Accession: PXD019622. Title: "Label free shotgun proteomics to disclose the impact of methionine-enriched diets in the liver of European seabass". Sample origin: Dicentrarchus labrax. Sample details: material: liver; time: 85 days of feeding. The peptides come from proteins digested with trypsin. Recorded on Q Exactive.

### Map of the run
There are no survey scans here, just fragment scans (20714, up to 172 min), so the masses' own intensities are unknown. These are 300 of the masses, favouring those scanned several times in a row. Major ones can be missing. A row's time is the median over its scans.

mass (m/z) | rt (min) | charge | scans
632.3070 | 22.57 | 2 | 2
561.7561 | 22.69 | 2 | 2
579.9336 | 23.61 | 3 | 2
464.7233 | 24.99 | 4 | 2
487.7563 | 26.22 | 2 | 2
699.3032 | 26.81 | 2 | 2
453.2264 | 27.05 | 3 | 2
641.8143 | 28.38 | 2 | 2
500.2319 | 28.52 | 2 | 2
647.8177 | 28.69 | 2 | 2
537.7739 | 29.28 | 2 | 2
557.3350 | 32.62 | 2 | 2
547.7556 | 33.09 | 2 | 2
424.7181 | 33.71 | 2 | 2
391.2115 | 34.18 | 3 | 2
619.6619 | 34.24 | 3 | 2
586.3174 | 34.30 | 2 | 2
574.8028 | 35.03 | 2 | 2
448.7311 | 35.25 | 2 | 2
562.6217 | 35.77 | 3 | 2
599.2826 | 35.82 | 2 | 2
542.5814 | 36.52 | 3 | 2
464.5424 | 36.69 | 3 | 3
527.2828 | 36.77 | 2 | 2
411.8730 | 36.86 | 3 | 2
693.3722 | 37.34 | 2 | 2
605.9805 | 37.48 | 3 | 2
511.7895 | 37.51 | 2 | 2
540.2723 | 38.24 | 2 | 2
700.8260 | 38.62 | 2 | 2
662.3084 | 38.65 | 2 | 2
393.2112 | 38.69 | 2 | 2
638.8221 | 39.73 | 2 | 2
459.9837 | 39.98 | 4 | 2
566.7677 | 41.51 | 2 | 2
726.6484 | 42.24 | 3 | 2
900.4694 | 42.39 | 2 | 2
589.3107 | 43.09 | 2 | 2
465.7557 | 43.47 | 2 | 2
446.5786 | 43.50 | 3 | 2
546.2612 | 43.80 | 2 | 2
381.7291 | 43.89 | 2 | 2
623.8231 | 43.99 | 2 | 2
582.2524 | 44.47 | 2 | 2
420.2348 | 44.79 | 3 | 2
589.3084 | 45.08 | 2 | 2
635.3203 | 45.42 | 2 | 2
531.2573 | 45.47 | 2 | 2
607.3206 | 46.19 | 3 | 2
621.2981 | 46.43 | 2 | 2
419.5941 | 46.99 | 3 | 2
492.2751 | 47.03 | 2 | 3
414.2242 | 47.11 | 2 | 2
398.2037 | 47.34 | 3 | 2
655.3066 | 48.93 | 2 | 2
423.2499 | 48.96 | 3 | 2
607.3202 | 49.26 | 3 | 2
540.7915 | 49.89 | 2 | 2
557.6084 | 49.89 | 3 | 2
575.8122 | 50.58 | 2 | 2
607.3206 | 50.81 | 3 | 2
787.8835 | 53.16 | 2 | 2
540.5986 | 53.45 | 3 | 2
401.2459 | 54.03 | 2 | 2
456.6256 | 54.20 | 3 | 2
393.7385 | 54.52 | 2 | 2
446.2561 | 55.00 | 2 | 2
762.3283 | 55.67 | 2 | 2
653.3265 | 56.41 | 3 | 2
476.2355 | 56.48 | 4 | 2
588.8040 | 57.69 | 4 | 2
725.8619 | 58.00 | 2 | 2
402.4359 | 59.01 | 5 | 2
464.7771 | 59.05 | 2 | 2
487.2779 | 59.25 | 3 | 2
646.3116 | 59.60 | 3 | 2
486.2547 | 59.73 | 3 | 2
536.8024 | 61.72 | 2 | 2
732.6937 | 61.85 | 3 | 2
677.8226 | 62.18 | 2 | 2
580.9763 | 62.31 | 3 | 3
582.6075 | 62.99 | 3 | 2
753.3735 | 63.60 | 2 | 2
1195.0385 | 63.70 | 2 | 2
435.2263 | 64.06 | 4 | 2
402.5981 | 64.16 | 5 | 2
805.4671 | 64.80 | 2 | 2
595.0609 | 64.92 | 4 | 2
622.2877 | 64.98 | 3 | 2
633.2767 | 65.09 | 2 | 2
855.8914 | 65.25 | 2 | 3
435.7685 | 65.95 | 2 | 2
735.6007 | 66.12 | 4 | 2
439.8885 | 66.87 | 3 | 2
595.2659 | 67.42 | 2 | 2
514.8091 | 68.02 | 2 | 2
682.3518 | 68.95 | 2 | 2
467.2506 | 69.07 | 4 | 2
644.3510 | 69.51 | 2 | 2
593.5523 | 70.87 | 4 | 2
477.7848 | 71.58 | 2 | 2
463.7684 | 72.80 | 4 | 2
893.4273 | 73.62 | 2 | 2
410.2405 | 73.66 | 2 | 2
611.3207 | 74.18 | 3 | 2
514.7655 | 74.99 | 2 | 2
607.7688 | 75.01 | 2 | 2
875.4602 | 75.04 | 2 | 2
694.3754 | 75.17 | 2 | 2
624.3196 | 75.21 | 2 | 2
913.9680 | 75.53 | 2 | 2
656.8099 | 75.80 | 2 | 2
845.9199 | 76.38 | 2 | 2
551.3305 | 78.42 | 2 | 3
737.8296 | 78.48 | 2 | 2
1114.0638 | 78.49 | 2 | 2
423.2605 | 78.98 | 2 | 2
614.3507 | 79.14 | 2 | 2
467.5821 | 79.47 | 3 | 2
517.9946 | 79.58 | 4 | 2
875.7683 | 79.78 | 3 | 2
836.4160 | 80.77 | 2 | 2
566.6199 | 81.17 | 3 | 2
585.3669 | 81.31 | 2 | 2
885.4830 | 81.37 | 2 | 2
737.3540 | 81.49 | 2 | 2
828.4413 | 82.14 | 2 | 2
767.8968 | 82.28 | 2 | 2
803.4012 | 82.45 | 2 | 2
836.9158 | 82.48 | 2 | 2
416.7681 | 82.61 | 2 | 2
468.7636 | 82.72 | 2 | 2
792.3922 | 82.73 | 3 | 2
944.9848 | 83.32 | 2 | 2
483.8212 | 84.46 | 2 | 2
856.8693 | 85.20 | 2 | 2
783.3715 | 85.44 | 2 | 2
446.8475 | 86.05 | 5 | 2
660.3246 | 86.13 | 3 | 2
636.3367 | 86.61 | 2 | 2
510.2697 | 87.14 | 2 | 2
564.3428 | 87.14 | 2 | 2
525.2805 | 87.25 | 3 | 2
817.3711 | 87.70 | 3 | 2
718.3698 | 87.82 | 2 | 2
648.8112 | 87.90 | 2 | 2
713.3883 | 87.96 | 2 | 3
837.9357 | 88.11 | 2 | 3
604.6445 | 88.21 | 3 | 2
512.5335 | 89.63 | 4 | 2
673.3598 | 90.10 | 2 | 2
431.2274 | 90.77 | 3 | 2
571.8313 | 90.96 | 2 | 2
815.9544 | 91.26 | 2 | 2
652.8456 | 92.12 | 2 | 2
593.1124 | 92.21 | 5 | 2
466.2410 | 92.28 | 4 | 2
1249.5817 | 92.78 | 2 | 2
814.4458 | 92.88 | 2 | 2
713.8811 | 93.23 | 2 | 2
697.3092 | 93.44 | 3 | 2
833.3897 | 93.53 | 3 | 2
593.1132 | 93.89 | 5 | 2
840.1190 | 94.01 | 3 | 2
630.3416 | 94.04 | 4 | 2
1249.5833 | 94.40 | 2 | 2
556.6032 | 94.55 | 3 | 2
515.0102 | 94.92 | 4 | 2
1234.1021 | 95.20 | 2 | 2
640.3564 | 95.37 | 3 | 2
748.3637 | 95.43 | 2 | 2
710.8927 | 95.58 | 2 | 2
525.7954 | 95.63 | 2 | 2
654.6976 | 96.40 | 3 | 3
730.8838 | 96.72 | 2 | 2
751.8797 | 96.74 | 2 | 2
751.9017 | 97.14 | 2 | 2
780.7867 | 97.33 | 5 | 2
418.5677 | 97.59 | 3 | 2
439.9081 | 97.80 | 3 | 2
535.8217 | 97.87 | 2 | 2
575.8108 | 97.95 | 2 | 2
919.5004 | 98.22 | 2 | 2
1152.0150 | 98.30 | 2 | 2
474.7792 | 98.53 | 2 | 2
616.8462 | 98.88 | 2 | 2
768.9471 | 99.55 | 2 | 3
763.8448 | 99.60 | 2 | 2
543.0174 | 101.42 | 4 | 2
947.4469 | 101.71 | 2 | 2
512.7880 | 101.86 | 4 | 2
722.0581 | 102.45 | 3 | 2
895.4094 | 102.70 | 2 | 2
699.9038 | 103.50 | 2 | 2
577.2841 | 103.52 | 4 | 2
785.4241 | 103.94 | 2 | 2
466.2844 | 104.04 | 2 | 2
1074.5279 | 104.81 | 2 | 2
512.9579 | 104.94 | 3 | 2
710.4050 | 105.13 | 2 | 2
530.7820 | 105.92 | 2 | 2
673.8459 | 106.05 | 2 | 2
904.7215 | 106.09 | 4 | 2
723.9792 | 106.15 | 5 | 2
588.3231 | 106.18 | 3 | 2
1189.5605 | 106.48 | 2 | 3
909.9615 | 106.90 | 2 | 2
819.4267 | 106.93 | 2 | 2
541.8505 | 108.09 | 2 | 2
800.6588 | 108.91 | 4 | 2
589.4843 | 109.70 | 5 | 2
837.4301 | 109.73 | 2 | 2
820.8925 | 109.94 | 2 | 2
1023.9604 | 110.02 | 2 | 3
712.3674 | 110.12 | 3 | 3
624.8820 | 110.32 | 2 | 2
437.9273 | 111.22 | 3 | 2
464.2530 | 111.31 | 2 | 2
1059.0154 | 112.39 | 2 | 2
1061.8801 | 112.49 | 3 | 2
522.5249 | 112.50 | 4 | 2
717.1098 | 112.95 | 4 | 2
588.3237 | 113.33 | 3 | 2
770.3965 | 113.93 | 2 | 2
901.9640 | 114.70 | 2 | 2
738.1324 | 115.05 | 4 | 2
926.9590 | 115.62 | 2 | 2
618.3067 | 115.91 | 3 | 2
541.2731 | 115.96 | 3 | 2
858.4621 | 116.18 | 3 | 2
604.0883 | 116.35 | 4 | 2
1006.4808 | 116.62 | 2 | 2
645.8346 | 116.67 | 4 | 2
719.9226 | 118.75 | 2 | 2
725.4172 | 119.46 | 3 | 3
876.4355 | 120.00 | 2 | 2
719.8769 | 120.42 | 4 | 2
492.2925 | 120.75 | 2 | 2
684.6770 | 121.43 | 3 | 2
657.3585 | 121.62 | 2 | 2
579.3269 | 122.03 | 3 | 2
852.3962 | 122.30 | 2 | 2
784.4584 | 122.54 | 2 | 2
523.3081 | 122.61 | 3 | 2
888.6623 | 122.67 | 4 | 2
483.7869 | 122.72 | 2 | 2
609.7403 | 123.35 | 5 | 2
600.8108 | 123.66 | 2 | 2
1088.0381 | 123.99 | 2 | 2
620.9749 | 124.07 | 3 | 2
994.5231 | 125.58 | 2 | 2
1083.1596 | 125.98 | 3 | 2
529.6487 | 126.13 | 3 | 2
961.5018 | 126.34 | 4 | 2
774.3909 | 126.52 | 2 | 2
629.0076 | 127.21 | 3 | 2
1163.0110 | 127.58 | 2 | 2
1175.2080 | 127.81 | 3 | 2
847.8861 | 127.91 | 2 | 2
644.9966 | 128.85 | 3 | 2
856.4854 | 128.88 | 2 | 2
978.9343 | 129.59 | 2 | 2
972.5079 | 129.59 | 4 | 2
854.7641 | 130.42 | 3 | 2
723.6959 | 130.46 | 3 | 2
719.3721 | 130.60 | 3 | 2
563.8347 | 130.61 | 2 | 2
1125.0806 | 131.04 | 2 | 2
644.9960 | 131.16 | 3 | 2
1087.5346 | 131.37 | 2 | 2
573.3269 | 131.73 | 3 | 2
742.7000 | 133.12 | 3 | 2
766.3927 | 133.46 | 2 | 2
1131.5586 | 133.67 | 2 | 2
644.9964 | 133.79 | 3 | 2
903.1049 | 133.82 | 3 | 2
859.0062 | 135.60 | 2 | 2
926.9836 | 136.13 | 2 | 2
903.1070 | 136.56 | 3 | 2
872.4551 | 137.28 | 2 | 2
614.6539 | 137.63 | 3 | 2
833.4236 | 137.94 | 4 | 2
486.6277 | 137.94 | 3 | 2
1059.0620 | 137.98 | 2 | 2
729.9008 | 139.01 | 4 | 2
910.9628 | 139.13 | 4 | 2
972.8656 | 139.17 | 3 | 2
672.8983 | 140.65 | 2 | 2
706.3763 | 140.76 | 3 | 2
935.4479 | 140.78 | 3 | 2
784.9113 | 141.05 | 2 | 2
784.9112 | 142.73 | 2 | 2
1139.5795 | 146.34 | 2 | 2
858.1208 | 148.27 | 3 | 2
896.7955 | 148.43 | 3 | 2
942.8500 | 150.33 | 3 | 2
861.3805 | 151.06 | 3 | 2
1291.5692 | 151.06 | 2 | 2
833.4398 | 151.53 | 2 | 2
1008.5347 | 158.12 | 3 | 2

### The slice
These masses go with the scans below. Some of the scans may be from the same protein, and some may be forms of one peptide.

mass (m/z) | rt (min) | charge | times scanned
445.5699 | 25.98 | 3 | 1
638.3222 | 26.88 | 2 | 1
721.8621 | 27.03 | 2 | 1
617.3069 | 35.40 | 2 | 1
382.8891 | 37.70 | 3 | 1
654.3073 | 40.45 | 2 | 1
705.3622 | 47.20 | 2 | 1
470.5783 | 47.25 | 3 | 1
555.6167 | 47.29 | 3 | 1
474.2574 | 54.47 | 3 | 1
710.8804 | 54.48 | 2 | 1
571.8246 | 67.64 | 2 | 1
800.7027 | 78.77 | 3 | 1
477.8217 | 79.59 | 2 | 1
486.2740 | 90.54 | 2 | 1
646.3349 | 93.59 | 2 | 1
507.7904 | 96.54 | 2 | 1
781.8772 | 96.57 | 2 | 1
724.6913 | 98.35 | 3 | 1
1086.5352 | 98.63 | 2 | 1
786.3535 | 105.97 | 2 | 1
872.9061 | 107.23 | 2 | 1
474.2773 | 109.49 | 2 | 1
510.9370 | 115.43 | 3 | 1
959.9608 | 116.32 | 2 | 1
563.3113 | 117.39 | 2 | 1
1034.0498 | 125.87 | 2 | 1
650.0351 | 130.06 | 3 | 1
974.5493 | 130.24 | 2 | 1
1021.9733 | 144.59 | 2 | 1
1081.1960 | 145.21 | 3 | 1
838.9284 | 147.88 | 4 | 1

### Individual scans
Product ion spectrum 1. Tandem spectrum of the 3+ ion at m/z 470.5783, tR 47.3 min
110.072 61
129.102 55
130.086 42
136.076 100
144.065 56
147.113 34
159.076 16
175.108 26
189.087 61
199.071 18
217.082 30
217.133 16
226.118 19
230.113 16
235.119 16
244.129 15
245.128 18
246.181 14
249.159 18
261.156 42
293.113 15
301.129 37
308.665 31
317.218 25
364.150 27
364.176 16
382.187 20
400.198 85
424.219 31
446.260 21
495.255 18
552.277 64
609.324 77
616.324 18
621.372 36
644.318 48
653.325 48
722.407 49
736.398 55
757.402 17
Best match: VYHPFITGAYNK
Confidence: very high
Protein: Vigilin (hdlbpa, A0A8C4IMB9)
Annotated peaks:
imm Y	136.076
b3	400.198
y5	552.277
imm H	110.072
y1-H2O	129.102
b5	644.318
y6	653.325
y1-NH3	130.086
y2	261.156
internal YH	301.129
y1	147.113
y3	424.219
b3-H2O	382.187
a5	616.324
y4	495.255
b2-H2O	245.128
b6	757.402
internal TG	159.076
internal HP	235.119
internal TGA	230.113
y2-NH3	244.129

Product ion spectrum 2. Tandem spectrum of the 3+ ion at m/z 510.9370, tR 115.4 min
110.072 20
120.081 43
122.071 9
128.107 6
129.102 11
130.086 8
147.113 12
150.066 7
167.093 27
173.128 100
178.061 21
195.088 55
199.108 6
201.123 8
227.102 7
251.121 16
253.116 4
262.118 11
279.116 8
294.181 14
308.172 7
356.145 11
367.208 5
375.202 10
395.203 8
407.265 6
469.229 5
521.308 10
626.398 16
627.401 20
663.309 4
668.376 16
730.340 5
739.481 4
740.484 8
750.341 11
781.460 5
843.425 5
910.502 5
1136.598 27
Best match: SLGHPEEIFNLFK
Confidence: very high
Protein: Squalene synthase (fdft1, A0A8C4F7X0)
Annotated peaks:
a2	173.128
internal GH	195.088
imm F	120.081
y9	1136.598
internal GH-CO	167.093
imm H	110.072
y5	668.376
y2	294.181
y1	147.113
b7	750.341
internal PEE	356.145
y1-H2O	129.102
internal FN	262.118
internal IFN	375.202
y4	521.308
y1-NH3	130.086
b2	201.123
b4	395.203
internal LGH	308.172
internal PE	227.102
y3	407.265
internal PE-CO	199.108
internal PEEI	469.229
y7	910.502
a4	367.208
y6	781.460
internal PEEIFN	730.340

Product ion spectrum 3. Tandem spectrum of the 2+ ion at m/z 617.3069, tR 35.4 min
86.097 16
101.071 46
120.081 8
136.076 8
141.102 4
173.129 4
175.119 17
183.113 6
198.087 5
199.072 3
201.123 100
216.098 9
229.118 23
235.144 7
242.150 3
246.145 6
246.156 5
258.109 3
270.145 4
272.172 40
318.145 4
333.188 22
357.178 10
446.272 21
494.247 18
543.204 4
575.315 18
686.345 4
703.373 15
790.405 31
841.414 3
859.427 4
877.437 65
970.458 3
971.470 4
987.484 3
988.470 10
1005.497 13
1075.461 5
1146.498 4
Best match: DLQSSQELSAR
Confidence: very high
Protein: Glucose-6-phosphate 1-dehydrogenase (A0A8C4I9B1)
Annotated peaks:
a2	201.123
y8	877.437
imm Q	101.071
y7	790.405
b2	229.118
y3	333.188
y4	446.272
y9-H2O++	494.247
y5	575.315
y1	175.119
imm L/I	86.097
y6	703.373
y9	1005.497
b3	357.178
internal QS	216.098
internal QS-H2O	198.087
y2	246.156
y6-NH3	686.345
y8-H2O	859.427
internal QE	258.109
internal LQ	242.150
y9-H2O	987.484

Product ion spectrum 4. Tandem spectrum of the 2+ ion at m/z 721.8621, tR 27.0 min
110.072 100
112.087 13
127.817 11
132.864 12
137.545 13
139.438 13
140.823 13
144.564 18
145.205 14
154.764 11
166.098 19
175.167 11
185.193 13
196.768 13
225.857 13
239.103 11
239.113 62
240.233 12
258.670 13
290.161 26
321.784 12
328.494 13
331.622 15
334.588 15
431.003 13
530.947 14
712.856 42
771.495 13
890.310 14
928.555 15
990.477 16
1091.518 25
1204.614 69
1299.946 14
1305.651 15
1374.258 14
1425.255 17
Best match: HTITATLQC[Carbamidomethyl]AGNR
Confidence: high
Protein: Sulfite oxidase (suox, A0A8C4EDH6)
Annotated peaks:
imm H	110.072
y11	1204.614
b2	239.113
precursor-H2O++	712.856
y10	1091.518
y9	990.477
y12	1305.651
imm R-NH3	112.087

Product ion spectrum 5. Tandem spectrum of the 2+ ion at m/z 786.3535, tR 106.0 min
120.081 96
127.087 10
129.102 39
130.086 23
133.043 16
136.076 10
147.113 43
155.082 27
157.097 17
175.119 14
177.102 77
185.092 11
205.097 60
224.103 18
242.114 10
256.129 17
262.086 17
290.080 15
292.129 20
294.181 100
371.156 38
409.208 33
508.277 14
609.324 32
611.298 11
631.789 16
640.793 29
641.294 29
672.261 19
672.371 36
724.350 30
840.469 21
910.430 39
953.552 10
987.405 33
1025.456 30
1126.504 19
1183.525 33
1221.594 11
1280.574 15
Best match: GFSPGTDWDTVDFK
Confidence: very high
Protein: Sulfite oxidase (suox, A0A8C4EDH6)
Annotated peaks:
y2	294.181
imm F	120.081
a2	177.102
b2	205.097
y1	147.113
y7	910.430
y1-H2O	129.102
internal PGTD	371.156
y3	409.208
y10	1183.525
y5	609.324
y8	1025.456
y6	724.350
y11++ M+1	641.294
y11++	640.793
internal PG	155.082
y1-NH3	130.086
b3	292.129
y9	1126.504
internal PGTDWD	672.261
internal SPG-H2O	224.103
internal PGT	256.129
internal SP-CO	157.097
y11-H2O++	631.789
y11	1280.574
y4	508.277
internal SP	185.092
internal PG-CO	127.087
internal SPG	242.114

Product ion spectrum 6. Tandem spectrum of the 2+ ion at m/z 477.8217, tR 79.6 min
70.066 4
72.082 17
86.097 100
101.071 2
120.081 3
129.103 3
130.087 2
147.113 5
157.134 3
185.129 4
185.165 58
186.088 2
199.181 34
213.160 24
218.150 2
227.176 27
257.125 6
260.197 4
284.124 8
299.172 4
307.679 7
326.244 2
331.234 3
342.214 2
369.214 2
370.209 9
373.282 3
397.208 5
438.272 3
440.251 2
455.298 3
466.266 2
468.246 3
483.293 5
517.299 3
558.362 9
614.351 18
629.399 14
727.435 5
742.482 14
Best match: LVIAGQLLK
Confidence: very high
Protein: Short-chain specific acyl-CoA dehydrogenase, mitochondrial (acads, A0A8C4H9R0)
Annotated peaks:
imm L/I	86.097
a2	185.165
internal LL-CO	199.181
internal LL	227.176
b2	213.160
imm V	72.082
y6	629.399
y7	742.482
y5	558.362
internal IAGQ	370.209
internal AGQ	257.125
y1	147.113
internal GQL	299.172
internal IA	185.129
y2	260.197
y3	373.282
internal IA-CO	157.134
y1-H2O	129.103
y1-NH3	130.087
internal GQ	186.088
imm Q	101.071
b3	326.244

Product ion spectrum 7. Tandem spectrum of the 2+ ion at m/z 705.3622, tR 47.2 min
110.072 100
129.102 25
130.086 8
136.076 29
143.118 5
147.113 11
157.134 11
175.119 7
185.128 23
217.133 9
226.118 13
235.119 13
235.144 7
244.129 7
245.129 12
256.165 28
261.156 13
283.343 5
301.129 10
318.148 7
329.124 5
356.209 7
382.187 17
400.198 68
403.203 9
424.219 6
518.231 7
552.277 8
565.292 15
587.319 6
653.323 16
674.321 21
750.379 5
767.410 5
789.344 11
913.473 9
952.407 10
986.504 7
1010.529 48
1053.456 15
The same neutral mass as scan 1, at another charge and at about the same time. Recurring here: scan 1's b3, y1, y2, y3, y5 and y6.
Best match: VYHPFITGAYNK
Confidence: very high
Protein: Vigilin (hdlbpa, A0A8C4IMB9)
Annotated peaks:
imm H	110.072
b3	400.198
y9	1010.529
imm Y	136.076
y1-H2O	129.102
b3-H2O	382.187
y6	653.323
y10-H2O++	565.292
internal HP	235.119
y2	261.156
b2-H2O	245.129
y1	147.113
internal YH	301.129
y8	913.473
y1-NH3	130.086
y5	552.277
a2	235.144
y2-NH3	244.129
b9	986.504
y3	424.219
internal PFITGA	587.319

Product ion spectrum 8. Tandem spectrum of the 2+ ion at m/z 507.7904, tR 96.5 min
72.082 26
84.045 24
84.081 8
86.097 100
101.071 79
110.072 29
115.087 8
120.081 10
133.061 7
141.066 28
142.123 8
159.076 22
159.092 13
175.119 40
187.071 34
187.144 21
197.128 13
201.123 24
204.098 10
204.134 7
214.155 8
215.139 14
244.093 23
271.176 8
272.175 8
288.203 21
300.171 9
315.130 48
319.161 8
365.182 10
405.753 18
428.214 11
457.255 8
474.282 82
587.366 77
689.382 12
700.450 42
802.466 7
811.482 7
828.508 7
Best match: ADQLIWLR
Confidence: very high
Protein: Aspartate--tRNA ligase, cytoplasmic (dars1, A0A8C4I1I2)
Annotated peaks:
imm L/I	86.097
y3	474.282
imm Q	101.071
y4	587.366
b3	315.130
y5	700.450
y1	175.119
b2	187.071
imm Q-NH3	84.045
internal DQ	244.093
a2	159.076
y2	288.203
imm W	159.092
b4	428.214
internal IW	300.171
y3-NH3	457.255
y2-NH3	271.176
internal IW-CO	272.175
y6	828.508
y6-NH3	811.482

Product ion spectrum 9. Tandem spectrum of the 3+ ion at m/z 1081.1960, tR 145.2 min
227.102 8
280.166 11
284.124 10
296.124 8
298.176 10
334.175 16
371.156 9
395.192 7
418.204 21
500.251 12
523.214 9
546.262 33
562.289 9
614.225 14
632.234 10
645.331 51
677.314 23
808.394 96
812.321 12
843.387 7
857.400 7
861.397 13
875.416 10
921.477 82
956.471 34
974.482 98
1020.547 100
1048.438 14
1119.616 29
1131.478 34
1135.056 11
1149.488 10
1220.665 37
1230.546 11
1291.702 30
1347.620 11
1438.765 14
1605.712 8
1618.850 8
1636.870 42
Best match: LGYLDDPTVPEGSC[Carbamidomethyl]TPTFATVVLYVQNER
Confidence: very high
Protein: Glucose-6-phosphate 1-dehydrogenase (A0A8C4I9B1)
Annotated peaks:
y8	1020.547
b9	974.482
y6	808.394
y7	921.477
y5	645.331
y14	1636.870
y10	1220.665
b9-H2O	956.471
y4	546.262
y11	1291.702
y9	1119.616
b6	677.314
y3	418.204
b3	334.175
y12	1438.765
internal PTV-H2O	280.166
b8	875.416
internal PEG	284.124
internal PTV	298.176
internal PEGSC[Carbamidomethyl]T	632.234
b5	562.289
internal PEGS	371.156
b15	1605.712
internal PE	227.102
y14-H2O	1618.850
b8-H2O	857.400

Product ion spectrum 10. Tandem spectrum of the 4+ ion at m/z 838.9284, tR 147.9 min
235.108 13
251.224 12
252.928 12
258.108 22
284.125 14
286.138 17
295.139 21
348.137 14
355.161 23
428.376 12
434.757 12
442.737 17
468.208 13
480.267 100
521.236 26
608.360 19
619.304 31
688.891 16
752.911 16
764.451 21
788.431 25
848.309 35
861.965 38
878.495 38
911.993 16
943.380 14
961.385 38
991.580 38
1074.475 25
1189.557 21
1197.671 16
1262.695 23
Best match: EGAMAESGDIILSGAEVFAELGDVINGVKPAHR
Confidence: high
Protein: Ketimine reductase mu-crystallin (CRYM, E6ZGP4)
Annotated peaks:
y4	480.267
y9	991.580
b10	961.385
y16++	861.965
y8	878.495
b9	848.309
b11	1074.475
y15++	788.431
y12	1262.695
b3	258.108
y7	764.451
y5	608.360
internal GDI	286.138
y14++	752.911
b10-H2O	943.380

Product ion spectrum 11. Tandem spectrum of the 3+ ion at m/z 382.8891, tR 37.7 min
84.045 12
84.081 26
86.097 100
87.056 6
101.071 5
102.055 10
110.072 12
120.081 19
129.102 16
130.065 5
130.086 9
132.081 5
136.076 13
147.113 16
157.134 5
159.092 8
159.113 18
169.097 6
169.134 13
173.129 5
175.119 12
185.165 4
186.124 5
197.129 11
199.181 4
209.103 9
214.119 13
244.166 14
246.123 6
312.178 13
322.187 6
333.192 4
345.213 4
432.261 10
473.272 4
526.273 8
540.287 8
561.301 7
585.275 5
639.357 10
Best match: KGFVEIQTPK
Confidence: very high
Protein: Aspartate--tRNA ligase, cytoplasmic (dars1, A0A8C4I1I2)
Annotated peaks:
imm L/I	86.097
imm K-NH3	84.081
imm F	120.081
y1-H2O	129.102
y1	147.113
y2	244.166
imm E-H2O	84.045
b4	432.261
imm E	102.055
y1-NH3	130.086
b5	561.301
b2-NH3	169.097
b2	186.124
imm Q	101.071
y4	473.272
b3	333.192
y3	345.213

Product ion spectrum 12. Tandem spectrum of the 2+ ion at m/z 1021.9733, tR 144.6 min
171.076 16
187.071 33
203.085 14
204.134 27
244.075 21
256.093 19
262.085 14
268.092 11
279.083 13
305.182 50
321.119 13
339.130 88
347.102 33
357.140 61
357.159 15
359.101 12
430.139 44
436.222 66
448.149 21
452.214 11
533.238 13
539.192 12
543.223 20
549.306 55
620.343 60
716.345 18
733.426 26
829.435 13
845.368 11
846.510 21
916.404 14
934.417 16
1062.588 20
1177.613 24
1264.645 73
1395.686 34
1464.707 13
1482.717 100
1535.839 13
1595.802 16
Best match: ADC[Carbamidomethyl]TISMSDTDLLALMTGK
Confidence: very high
Protein: Sterol carrier protein 2b (scp2b, A0A8C4E3E0)
Annotated peaks:
y14	1482.717
y12	1264.645
y4	436.222
y6	620.343
y5	549.306
y3	305.182
b4-H2O	430.139
y13	1395.686
b2	187.071
b3	347.102
y2	204.134
y7	733.426
y11	1177.613
internal C[Carbamidomethyl]T-H2O	244.075
y8	846.510
b4	448.149
b5-H2O	543.223
y10	1062.588
y15	1595.802
internal C[Carbamidomethyl]T	262.085
y14-H2O	1464.707

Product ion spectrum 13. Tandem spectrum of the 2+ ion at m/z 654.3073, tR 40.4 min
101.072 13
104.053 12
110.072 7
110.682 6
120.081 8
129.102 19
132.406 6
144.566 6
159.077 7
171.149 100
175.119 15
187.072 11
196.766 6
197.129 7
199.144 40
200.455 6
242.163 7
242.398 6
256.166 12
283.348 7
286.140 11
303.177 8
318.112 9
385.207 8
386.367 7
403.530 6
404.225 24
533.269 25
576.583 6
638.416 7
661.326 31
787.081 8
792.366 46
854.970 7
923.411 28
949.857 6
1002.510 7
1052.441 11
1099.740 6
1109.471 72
Best match: VVGEMMQETGAR
Confidence: very high
Protein: Vigilin (hdlbpa, A0A8C4IMB9)
Annotated peaks:
a2	171.149
y10	1109.471
y7	792.366
b2	199.144
y6	661.326
y8	923.411
y5	533.269
y4	404.225
y1	175.119
imm Q	101.072
b3	256.166
imm M	104.053
internal GE	187.072
internal VGE	286.140
y9	1052.441
internal GEM	318.112
y3	303.177
b4	385.207
internal TG	159.077

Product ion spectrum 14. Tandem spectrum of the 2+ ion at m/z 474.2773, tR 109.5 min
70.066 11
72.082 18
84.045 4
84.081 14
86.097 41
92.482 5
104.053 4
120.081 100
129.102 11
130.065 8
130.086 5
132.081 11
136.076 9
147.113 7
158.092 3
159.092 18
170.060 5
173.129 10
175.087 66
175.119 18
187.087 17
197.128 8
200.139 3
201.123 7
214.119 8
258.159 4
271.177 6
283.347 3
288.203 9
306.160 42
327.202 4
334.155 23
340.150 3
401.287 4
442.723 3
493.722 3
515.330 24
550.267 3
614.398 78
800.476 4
Best match: FWVNILR
Confidence: very high
Protein: Plexin b2a, tandem duplicate 1 (LOC127358667, A0A8C4EG40)
Annotated peaks:
imm F	120.081
y5	614.398
a2	306.160
imm L/I	86.097
y4	515.330
b2	334.155
y1	175.119
imm V	72.082
imm W	159.092
y2	288.203
internal VN	214.119
y2-NH3	271.177
y3	401.287
y6	800.476
internal VNI	327.202
y1-NH3	158.092

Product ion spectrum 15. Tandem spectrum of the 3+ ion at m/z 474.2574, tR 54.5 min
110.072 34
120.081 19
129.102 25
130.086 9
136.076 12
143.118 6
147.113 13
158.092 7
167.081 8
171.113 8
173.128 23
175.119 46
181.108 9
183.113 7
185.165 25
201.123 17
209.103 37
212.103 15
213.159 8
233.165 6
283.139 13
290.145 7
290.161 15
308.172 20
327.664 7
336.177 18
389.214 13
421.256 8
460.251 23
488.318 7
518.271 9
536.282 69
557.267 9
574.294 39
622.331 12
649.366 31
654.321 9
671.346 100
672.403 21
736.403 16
Best match: HAVLDITPNAVDR
Confidence: very high
Protein: Zona occludens protein 1 (tjp1a, A0A8C4HU27)
Annotated peaks:
y6	671.346
b5	536.282
y1	175.119
y5	574.294
b2	209.103
imm H	110.072
b6	649.366
internal VL-CO	185.165
y4	460.251
b3	308.172
y6++	336.177
internal PN	212.103
b3-H2O	290.161
y3	389.214
internal PNA	283.139
b5-H2O	518.271
y5-NH3	557.267
y6-NH3	654.321
a2	181.108
internal VL	213.159
b4	421.256
internal AV	171.113
y2	290.145
y6-NH3++	327.664
y1-NH3	158.092
internal AV-CO	143.118

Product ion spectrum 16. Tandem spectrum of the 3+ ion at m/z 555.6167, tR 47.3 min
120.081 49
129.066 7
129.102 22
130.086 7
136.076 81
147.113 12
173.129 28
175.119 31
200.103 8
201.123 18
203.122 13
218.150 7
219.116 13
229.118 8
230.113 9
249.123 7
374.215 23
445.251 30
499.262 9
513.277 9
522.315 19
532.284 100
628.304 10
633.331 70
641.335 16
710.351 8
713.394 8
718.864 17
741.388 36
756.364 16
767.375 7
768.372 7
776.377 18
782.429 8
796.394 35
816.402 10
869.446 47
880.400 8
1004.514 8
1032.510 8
Best match: IDNRLEQYTSAAQR
Confidence: very high
Protein: Non-muscle caldesmon (cald1a, A0A8C4HGR1)
Annotated peaks:
y5	532.284
imm Y	136.076
y6	633.331
b7	869.446
b6	741.388
y7	796.394
y1	175.119
y4	445.251
y3	374.215
a2	201.123
y13++	776.377
y12++	718.864
b4	499.262
internal NRLE	513.277
internal SAA	230.113
a6	713.394
y12-NH3++	710.351
internal AQ	200.103
b2	229.118
a8	1004.514
b8	1032.510
y13-H2O++	767.375

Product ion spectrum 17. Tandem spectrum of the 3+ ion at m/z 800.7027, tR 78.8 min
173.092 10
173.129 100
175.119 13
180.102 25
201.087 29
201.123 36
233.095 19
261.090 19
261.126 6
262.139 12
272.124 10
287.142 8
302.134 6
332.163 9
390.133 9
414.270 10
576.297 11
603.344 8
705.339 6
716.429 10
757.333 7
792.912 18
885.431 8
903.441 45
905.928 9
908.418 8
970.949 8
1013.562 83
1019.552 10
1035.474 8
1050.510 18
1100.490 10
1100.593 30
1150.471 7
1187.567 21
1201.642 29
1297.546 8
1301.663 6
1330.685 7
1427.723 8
Best match: SIMEEC[Carbamidomethyl]GGVHIHFPTEGSGIDK
Confidence: high
Protein: Vigilin (hdlbpa, A0A8C4IMB9)
Annotated peaks:
a2	173.129
y9	903.441
b2	201.123
y11	1187.567
internal ME-CO	233.095
internal ME	261.090
y10	1050.510
y2	262.139
y6	576.297
y20++	1100.490
internal MEE	390.133
y17++	905.928
b3	332.163
y9-H2O	885.431
y7	705.339
Looks chimeric with: AEAETSPAELSVLER [z=2] - y1 175.119, b2 201.087, b3 272.124, y5 603.344, y6 716.429, b8 757.333, y9 1013.562, y10 1100.593, y11 1201.642, y12 1330.685

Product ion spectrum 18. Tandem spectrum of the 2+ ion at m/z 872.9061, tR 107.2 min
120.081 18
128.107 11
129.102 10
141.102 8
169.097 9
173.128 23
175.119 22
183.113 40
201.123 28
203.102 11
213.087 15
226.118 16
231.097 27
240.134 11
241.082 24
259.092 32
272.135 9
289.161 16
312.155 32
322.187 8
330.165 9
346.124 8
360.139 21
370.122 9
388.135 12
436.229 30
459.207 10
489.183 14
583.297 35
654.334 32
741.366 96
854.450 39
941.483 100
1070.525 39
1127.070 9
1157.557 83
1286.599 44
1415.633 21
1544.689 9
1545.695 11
Best match: VTEEESESLSAFFNR
Confidence: very high
Protein: Glucose-6-phosphate 1-dehydrogenase (A0A8C4I9B1)
Annotated peaks:
y8	941.483
y6	741.366
y10	1157.557
y11	1286.599
b2-H2O	183.113
y9	1070.525
y7	854.450
y4	583.297
b3-H2O	312.155
y5	654.334
internal EE	259.092
y3	436.229
b2	201.123
internal TE	231.097
internal EE-H2O	241.082
a2	173.128
y1	175.119
internal TEE	360.139
y12	1415.633
imm F	120.081
y2	289.161
internal TE-H2O	213.087
internal TEEE	489.183
internal EEE	388.135
y13 M+1	1545.695
internal TE-CO	203.102
b4	459.207
y2-NH3	272.135
internal EEE-H2O	370.122
b3	330.165
y13	1544.689
internal EES	346.124

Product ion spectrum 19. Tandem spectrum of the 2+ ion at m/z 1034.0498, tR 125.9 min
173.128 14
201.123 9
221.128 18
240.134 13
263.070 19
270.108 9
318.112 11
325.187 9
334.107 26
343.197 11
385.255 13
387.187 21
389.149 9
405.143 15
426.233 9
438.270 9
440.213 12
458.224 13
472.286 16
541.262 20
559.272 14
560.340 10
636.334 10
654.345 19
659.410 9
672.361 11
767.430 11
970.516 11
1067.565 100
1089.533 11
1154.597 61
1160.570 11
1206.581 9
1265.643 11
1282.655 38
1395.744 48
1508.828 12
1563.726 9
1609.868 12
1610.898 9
Best match: DTLGATLLQSPPQC[Carbamidomethyl]LSPLR
Confidence: very high
Protein: UMP-CMP kinase 2, mitochondrial (cmpk2, A0A8C4NXA0)
Annotated peaks:
y9	1067.565
y10	1154.597
y12	1395.744
y11	1282.655
b4	387.187
b6-H2O	541.262
b7-H2O	654.345
y4	472.286
internal LS-CO	173.128
b6	559.272
b5	458.224
y3	385.255
y13	1508.828
b5-H2O	440.213
y14	1609.868
b8-H2O	767.430
internal TLGA	343.197
y8	970.516
b7	672.361
internal LS	201.123
internal LQSP	426.233

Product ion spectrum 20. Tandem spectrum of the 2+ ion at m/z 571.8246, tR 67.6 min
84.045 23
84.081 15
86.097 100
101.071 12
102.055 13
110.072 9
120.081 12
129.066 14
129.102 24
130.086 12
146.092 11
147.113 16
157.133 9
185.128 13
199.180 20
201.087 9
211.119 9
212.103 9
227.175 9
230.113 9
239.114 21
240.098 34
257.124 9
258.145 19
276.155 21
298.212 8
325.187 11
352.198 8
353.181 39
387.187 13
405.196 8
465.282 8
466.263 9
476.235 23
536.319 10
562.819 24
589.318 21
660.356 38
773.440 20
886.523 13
Best match: QQLLALAEEK
Confidence: very high
Protein: Vigilin (hdlbpa, A0A8C4IMB9)
Annotated peaks:
imm L/I	86.097
b3-NH3	353.181
y6	660.356
b2-NH3	240.098
precursor-H2O++	562.819
y1-H2O	129.102
y4	476.235
imm E-H2O	84.045
b2-H2O	239.114
y2	276.155
y5	589.318
y7	773.440
internal LL-CO	199.180
y2-H2O	258.145
y1	147.113
imm K-NH3	84.081
y8	886.523
internal LA	185.128
y3-H2O	387.187
imm E	102.055
y1-NH3	130.086
a1	101.071
b5-H2O	536.319
b4-NH3	466.263
b2	257.124
internal AE	201.087
internal LL	227.175
internal LA-CO	157.133
b4-H2O	465.282
y3	405.196
b3-H2O	352.198
internal LLA	298.212

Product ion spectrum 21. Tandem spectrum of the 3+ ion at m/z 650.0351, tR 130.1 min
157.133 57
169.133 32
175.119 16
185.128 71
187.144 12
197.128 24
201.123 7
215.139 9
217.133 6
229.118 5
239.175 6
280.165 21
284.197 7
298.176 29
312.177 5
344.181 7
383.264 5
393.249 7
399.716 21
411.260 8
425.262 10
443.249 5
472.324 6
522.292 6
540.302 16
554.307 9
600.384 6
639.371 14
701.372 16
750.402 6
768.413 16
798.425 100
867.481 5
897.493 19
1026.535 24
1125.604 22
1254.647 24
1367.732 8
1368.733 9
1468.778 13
Best match: ALVPVTIEVEVPFELHR
Confidence: very high
Protein: Vigilin (hdlbpa, A0A8C4IMB9)
Annotated peaks:
y6	798.425
b2	185.128
a2	157.133
internal VP-CO	169.133
internal PVT	298.176
y10	1254.647
y8	1026.535
internal VP	197.128
y9	1125.604
y6++	399.716
internal PVT-H2O	280.165
y7	897.493
internal PVTIE	540.302
y5	701.372
y1	175.119
internal PVTIEV	639.371
y12	1468.778
internal TI-CO	187.144
y3	425.262
y11 M+1	1368.733
y4	554.307
internal TI	215.139
y11	1367.732
internal PVTI	411.260
internal TIE	344.181
internal VT	201.123
b3	284.197
internal EV	229.118
internal VTIE	443.249
y2	312.177

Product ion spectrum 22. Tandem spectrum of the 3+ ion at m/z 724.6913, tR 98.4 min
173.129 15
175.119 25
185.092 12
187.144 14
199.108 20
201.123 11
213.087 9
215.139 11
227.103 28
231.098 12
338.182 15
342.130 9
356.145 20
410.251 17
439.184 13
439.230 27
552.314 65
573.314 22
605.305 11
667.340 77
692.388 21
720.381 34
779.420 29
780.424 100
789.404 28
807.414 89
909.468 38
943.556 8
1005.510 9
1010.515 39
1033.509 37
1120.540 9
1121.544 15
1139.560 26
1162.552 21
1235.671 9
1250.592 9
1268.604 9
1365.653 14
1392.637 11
Best match: RPGVYFSPEETELDLTYR
Confidence: very high
Protein: Glucose-6-phosphate 1-dehydrogenase (A0A8C4I9B1)
Annotated peaks:
y6	780.424
b7	807.414
y5	667.340
y4	552.314
y8	1010.515
y7	909.468
b9	1033.509
b6	720.381
a7	779.420
b7-H2O	789.404
internal PE	227.103
y3	439.230
y9	1139.560
y1	175.119
b5	573.314
a6	692.388
b10	1162.552
internal PE-CO	199.108
internal PEE	356.145
b4	410.251
y2	338.182
y9-H2O	1121.544
y11	1365.653
internal LT-CO	187.144
internal ET	231.098
internal SP	185.092
internal LT	215.139
b12	1392.637
y10	1268.604
a9	1005.510
y10-H2O	1250.592
internal ET-H2O	213.087

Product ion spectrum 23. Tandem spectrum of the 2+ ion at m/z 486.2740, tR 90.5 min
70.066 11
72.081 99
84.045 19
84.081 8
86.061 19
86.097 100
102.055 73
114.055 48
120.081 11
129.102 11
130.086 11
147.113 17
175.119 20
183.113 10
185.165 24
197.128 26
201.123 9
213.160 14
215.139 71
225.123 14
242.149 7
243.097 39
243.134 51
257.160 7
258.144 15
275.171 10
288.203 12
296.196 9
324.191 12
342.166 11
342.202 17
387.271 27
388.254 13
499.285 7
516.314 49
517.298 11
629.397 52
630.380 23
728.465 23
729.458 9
Best match: [Acetyl]-AEVIELQK
Confidence: very high
Protein: SAP domain-containing protein (sarnp, A0A8C4EY51)
Annotated peaks:
imm L/I	86.097
imm V	72.081
imm E	102.055
internal IE-CO	215.139
internal IE	243.134
b1	114.055
b2	243.097
internal VI-CO	185.165
y5	630.380
imm E-H2O	84.045
a1	86.061
internal EVI	342.202
y1	147.113
y2-NH3	258.144
internal VI	213.160
internal IE-H2O	225.123
y3	388.254
internal EVI-H2O	324.191
b3	342.166
y4	517.298
y1-NH3	130.086
y1-H2O	129.102
y2	275.171
imm K-NH3	84.081
y4-H2O	499.285
y2-H2O	257.160
internal LQ	242.149

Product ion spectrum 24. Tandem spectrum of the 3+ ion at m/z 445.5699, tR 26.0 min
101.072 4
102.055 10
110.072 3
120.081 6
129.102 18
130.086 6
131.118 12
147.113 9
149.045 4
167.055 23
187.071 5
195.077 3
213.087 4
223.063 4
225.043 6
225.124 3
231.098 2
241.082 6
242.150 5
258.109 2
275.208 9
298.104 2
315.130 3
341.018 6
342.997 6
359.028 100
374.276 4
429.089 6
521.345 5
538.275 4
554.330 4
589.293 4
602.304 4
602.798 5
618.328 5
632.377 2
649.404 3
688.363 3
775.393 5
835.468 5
Best match: LQEEGEQFVKK
Confidence: very high
Protein: Sterol carrier protein 2b (scp2b, A0A8C4E3E0)
Annotated peaks:
y1-H2O	129.102
imm E	102.055
y2	275.208
y1	147.113
imm F	120.081
y1-NH3	130.086
b2	242.150
y10-NH3++	602.798
y4	521.345
y7	835.468
y10-H2O++	602.304
imm Q	101.072
y3	374.276
y9-H2O++	538.275
b2-NH3	225.124
y5	649.404
internal GEQ	315.130
y5-NH3	632.377

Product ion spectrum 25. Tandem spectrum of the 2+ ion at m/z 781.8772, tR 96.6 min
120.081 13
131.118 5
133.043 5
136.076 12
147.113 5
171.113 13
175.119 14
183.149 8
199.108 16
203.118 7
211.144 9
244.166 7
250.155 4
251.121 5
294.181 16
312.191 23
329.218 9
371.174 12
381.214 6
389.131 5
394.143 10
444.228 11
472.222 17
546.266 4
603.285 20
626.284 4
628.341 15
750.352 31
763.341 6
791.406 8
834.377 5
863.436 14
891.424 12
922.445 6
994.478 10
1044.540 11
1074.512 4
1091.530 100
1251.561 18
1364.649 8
Best match: TPLC[Carbamidomethyl]PMLFGGGQER
Confidence: very high
Protein: Selenocysteine lyase (A0A8C4HXP0)
Annotated peaks:
y10	1091.530
y7	750.352
b3	312.191
y6	603.285
y11	1251.561
b4	472.222
b2	199.108
b3-H2O	294.181
y8	863.436
y1	175.119
imm F	120.081
a2	171.113
internal PLC[Carbamidomethyl]	371.174
a4	444.228
y9	994.478
internal PL	211.144
y12	1364.649
internal PL-CO	183.149
imm C(cam)	133.043
internal C[Carbamidomethyl]PM	389.131
y5	546.266
b10	1074.512
y11++	626.284

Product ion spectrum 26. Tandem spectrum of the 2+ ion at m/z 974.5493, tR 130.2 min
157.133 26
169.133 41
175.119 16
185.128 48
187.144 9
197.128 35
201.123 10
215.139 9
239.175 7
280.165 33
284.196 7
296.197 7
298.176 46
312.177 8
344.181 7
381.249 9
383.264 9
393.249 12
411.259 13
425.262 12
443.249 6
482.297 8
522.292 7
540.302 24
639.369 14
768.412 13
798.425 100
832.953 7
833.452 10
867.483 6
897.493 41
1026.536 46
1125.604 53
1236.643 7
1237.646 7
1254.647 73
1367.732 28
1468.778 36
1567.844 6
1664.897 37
The same neutral mass as scan 21, at another charge and at about the same time. Shared peaks include scan 21's y3, y6, y7, y8, y9, y10, y11 and y12.
Best match: ALVPVTIEVEVPFELHR
Confidence: very high
Protein: Vigilin (hdlbpa, A0A8C4IMB9)
Annotated peaks:
y6	798.425
y10	1254.647
y9	1125.604
b2	185.128
internal PVT	298.176
y8	1026.536
internal VP-CO	169.133
y7	897.493
y14	1664.897
y12	1468.778
internal VP	197.128
internal PVT-H2O	280.165
y11	1367.732
a2	157.133
internal PVTIE	540.302
y1	175.119
internal PVTIEV	639.369
internal PVTI	411.259
y3	425.262
internal VT	201.123
y14++ M+1	833.452
b4	381.249
internal TI	215.139
internal TI-CO	187.144
y2	312.177
y10-H2O M+1	1237.646
b3	284.196
y10-H2O	1236.643
y14++	832.953
internal VPV	296.197
internal TIE	344.181
internal VTIE	443.249
y13	1567.844

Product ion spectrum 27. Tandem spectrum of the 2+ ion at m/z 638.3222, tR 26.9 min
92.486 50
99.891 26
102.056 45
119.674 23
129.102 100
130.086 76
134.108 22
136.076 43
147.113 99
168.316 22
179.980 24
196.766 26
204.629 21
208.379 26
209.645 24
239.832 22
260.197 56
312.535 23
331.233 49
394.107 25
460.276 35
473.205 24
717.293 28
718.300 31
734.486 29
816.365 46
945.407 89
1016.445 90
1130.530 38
Best match: ERC[Carbamidomethyl]EAAVEALK
Confidence: very high
Protein: Vigilin (hdlbpa, A0A8C4IMB9)
Annotated peaks:
y1-H2O	129.102
y1	147.113
b9	1016.445
b8	945.407
y1-NH3	130.086
y2	260.197
y3	331.233
b7	816.365
a1	102.056
y4	460.276
b6	717.293
b8++	473.205

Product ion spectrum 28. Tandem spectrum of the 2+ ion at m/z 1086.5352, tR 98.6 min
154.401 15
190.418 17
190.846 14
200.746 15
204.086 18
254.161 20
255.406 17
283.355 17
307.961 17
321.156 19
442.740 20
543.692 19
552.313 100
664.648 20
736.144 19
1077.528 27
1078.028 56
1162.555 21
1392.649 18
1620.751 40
The same neutral mass as scan 22, in a different charge state and at about the same time. The peaks in common include that scan's b10, b12 and y4.
Best match: RPGVYFSPEETELDLTYR
Confidence: low
Protein: Glucose-6-phosphate 1-dehydrogenase (A0A8C4I9B1), if the peptide is right
Annotated peaks:
y4	552.313
precursor-NH3++	1078.028
b14	1620.751
precursor-H2O++	1077.528
b10	1162.555
b2	254.161
y2-NH3	321.156
b12	1392.649

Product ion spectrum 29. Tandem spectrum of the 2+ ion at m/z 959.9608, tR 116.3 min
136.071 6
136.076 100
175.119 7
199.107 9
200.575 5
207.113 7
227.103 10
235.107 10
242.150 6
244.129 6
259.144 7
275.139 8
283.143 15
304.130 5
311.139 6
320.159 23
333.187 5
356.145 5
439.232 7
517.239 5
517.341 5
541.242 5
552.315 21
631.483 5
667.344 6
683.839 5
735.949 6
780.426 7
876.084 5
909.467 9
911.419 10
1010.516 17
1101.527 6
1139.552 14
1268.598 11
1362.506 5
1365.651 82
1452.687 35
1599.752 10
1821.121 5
Compared with scan 22, this peptide measures about 253.15 Da lighter. The peaks in common include that scan's y4, y5, y6, y7, y8, y9, y10 and y11. Shifted by that mass: scan 22's b5 to 320.159 (b3 here).
Best match: GVYFSPEETELDLTYR
Confidence: very high
Protein: Glucose-6-phosphate 1-dehydrogenase (A0A8C4I9B1)
Annotated peaks:
imm Y	136.076
y11	1365.651
y12	1452.687
b3	320.159
y4	552.315
y8	1010.516
internal YF-CO	283.143
y9	1139.552
y10	1268.598
y13	1599.752
internal PE	227.103
internal FS	235.107
y7	909.467
internal PE-CO	199.107
y3	439.232
y1	175.119
internal FS-CO	207.113
y6	780.426
y5	667.344
internal YF	311.139
internal PEE	356.145

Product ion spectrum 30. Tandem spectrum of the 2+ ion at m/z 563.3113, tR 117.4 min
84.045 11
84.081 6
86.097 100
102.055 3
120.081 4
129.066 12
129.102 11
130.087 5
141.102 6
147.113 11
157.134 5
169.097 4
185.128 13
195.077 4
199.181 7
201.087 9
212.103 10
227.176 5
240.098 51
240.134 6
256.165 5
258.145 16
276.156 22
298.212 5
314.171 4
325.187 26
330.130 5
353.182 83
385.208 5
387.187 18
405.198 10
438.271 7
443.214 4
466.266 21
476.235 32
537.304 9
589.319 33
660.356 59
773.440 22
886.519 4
Relative to scan 20, the neutral mass is about 17.03 Da lighter. The peaks in common include scan 20's y1, y2, y3, y4, y5, y6, y7 and y8. Shifted by that mass: scan 20's b2 to 240.098.
Best match: [Gln->pyro-Glu]-QQLLALAEEK
Confidence: very high
Protein: Vigilin (hdlbpa, A0A8C4IMB9)
Annotated peaks:
imm L/I	86.097
b3	353.182
y6	660.356
b2	240.098
y5	589.319
y4	476.235
a3	325.187
y7	773.440
y2	276.156
b4	466.266
y3-H2O	387.187
y2-H2O	258.145
internal LA	185.128
a1	84.045
y1-H2O	129.102
y1	147.113
y3	405.198
a2	212.103
internal AE	201.087
b5	537.304
internal LL-CO	199.181
a4	438.271
imm K-NH3	84.081
internal LLA	298.212
internal ALA	256.165
internal ALAE	385.208
y1-NH3	130.087
internal AEE	330.130
internal LL	227.176
internal LA-CO	157.134
y8	886.519
internal LAE	314.171
internal LAEE	443.214
imm E	102.055

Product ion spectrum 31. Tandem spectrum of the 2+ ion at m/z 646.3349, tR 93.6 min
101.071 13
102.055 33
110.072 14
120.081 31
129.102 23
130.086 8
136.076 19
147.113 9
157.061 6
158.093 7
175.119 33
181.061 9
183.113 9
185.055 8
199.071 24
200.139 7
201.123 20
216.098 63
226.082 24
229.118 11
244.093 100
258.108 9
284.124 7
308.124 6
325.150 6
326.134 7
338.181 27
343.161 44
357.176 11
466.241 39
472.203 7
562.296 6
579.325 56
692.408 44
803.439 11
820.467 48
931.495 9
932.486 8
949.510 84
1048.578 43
Best match: NEVEQLLQYR
Confidence: very high
Protein: Ketimine reductase mu-crystallin (CRYM, E6ZGP4)
Annotated peaks:
b2	244.093
y7	949.510
a2	216.098
y4	579.325
y6	820.467
b3	343.161
y5	692.408
y8	1048.578
y3	466.241
y1	175.119
imm E	102.055
y2	338.181
b2-H2O	226.082
internal EV-CO	201.123
imm Y	136.076
imm Q	101.071
internal VEQ	357.176
internal EV	229.118
y6-NH3	803.439
internal EQ	258.108
y7-H2O	931.495
y7-NH3	932.486
b3-NH3	326.134
b4	472.203
y1-NH3	158.093
b3-H2O	325.150
y4-NH3	562.296

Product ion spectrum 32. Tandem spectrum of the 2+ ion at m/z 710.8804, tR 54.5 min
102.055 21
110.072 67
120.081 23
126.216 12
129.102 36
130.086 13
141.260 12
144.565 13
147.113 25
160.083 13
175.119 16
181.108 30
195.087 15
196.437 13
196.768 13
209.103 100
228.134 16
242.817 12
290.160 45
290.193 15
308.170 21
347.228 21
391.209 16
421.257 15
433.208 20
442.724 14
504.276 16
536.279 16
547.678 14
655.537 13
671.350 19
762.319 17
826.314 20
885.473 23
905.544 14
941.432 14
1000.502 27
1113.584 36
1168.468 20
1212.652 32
Same neutral mass as scan 15, in a different charge state and at about the same time. The peaks in common include scan 15's b2, b3, b4, b5, y1 and y6.
Best match: HAVLDITPNAVDR
Confidence: very high
Protein: Zona occludens protein 1 (tjp1a, A0A8C4HU27)
Annotated peaks:
b2	209.103
imm H	110.072
b3-H2O	290.160
y10	1113.584
y11	1212.652
a2	181.108
y9	1000.502
y8	885.473
b3	308.170
y6	671.350
b5	536.279
y1	175.119
b4	421.257

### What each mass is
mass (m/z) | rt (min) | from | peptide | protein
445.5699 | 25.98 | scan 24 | LQEEGEQFVKK | scp2b
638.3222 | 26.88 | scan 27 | ERC[Carbamidomethyl]EAAVEALK | hdlbpa
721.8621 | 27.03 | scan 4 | HTITATLQC[Carbamidomethyl]AGNR | suox
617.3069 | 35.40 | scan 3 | DLQSSQELSAR | Glucose-6-phosphate 1-dehydrogenase (A0A8C4I9B1)
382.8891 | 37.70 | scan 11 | KGFVEIQTPK | dars1
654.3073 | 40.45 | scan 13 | VVGEMMQETGAR | hdlbpa
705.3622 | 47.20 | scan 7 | VYHPFITGAYNK | hdlbpa
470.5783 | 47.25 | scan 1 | VYHPFITGAYNK | hdlbpa
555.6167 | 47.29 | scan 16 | IDNRLEQYTSAAQR | cald1a
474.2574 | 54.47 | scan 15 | HAVLDITPNAVDR | tjp1a
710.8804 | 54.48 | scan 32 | HAVLDITPNAVDR | tjp1a
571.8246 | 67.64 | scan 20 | QQLLALAEEK | hdlbpa
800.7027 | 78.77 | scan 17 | SIMEEC[Carbamidomethyl]GGVHIHFPTEGSGIDK | hdlbpa
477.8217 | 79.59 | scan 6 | LVIAGQLLK | acads
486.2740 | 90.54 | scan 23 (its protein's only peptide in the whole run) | [Acetyl]-AEVIELQK | sarnp (rests on one peptide)
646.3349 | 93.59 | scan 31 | NEVEQLLQYR | CRYM
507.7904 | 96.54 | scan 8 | ADQLIWLR | dars1
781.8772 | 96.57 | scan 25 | TPLC[Carbamidomethyl]PMLFGGGQER | Selenocysteine lyase (A0A8C4HXP0)
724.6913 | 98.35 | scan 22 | RPGVYFSPEETELDLTYR | Glucose-6-phosphate 1-dehydrogenase (A0A8C4I9B1)
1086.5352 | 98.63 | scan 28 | RPGVYFSPEETELDLTYR (uncertain) | Glucose-6-phosphate 1-dehydrogenase (A0A8C4I9B1), if the peptide is right
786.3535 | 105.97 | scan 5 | GFSPGTDWDTVDFK | suox
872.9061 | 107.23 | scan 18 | VTEEESESLSAFFNR | Glucose-6-phosphate 1-dehydrogenase (A0A8C4I9B1)
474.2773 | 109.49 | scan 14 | FWVNILR | Plexin b2a, tandem duplicate 1 (A0A8C4EG40)
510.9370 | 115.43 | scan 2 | SLGHPEEIFNLFK | fdft1
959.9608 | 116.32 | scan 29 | GVYFSPEETELDLTYR | Glucose-6-phosphate 1-dehydrogenase (A0A8C4I9B1)
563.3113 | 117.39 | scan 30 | [Gln->pyro-Glu]-QQLLALAEEK | hdlbpa
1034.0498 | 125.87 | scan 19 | DTLGATLLQSPPQC[Carbamidomethyl]LSPLR | cmpk2
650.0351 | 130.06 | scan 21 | ALVPVTIEVEVPFELHR | hdlbpa
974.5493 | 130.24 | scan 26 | ALVPVTIEVEVPFELHR | hdlbpa
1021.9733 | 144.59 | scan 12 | ADC[Carbamidomethyl]TISMSDTDLLALMTGK | scp2b
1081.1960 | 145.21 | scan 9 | LGYLDDPTVPEGSC[Carbamidomethyl]TPTFATVVLYVQNER | Glucose-6-phosphate 1-dehydrogenase (A0A8C4I9B1)
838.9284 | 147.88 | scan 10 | EGAMAESGDIILSGAEVFAELGDVINGVKPAHR | CRYM

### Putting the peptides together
- Scans 1, 7, 13, 17, 20, 21, 26, 27 and 30: 6 peptides of Vigilin (hdlbpa, A0A8C4IMB9). These scans cover residues 230-253, 676-697, 712-721 and 955-982 of its 1280 residues.
- Scans 3, 9, 18, 22 and 29: 5 peptides of Glucose-6-phosphate 1-dehydrogenase (A0A8C4I9B1). These scans cover residues 94-108, 180-190, 324-352 and 412-429 of its 519 residues. Scan 28 may belong here too.
- Scans 4 and 5: 2 peptides of Sulfite oxidase (suox, A0A8C4EDH6). These scans cover residues 266-278 and 414-427 of its 572 residues.
- Scans 8 and 11: 2 peptides of Aspartate--tRNA ligase, cytoplasmic (dars1, A0A8C4I1I2). These scans cover residues 86-93 and 243-252 of its 531 residues.
- Scans 10 and 31: 2 peptides of Ketimine reductase mu-crystallin (CRYM, E6ZGP4). These scans cover residues 11-20 and 250-282 of its 315 residues.
- Scans 12 and 24: 2 peptides of Sterol carrier protein 2b (scp2b, A0A8C4E3E0). These scans cover residues 81-91 and 130-148 of its 184 residues.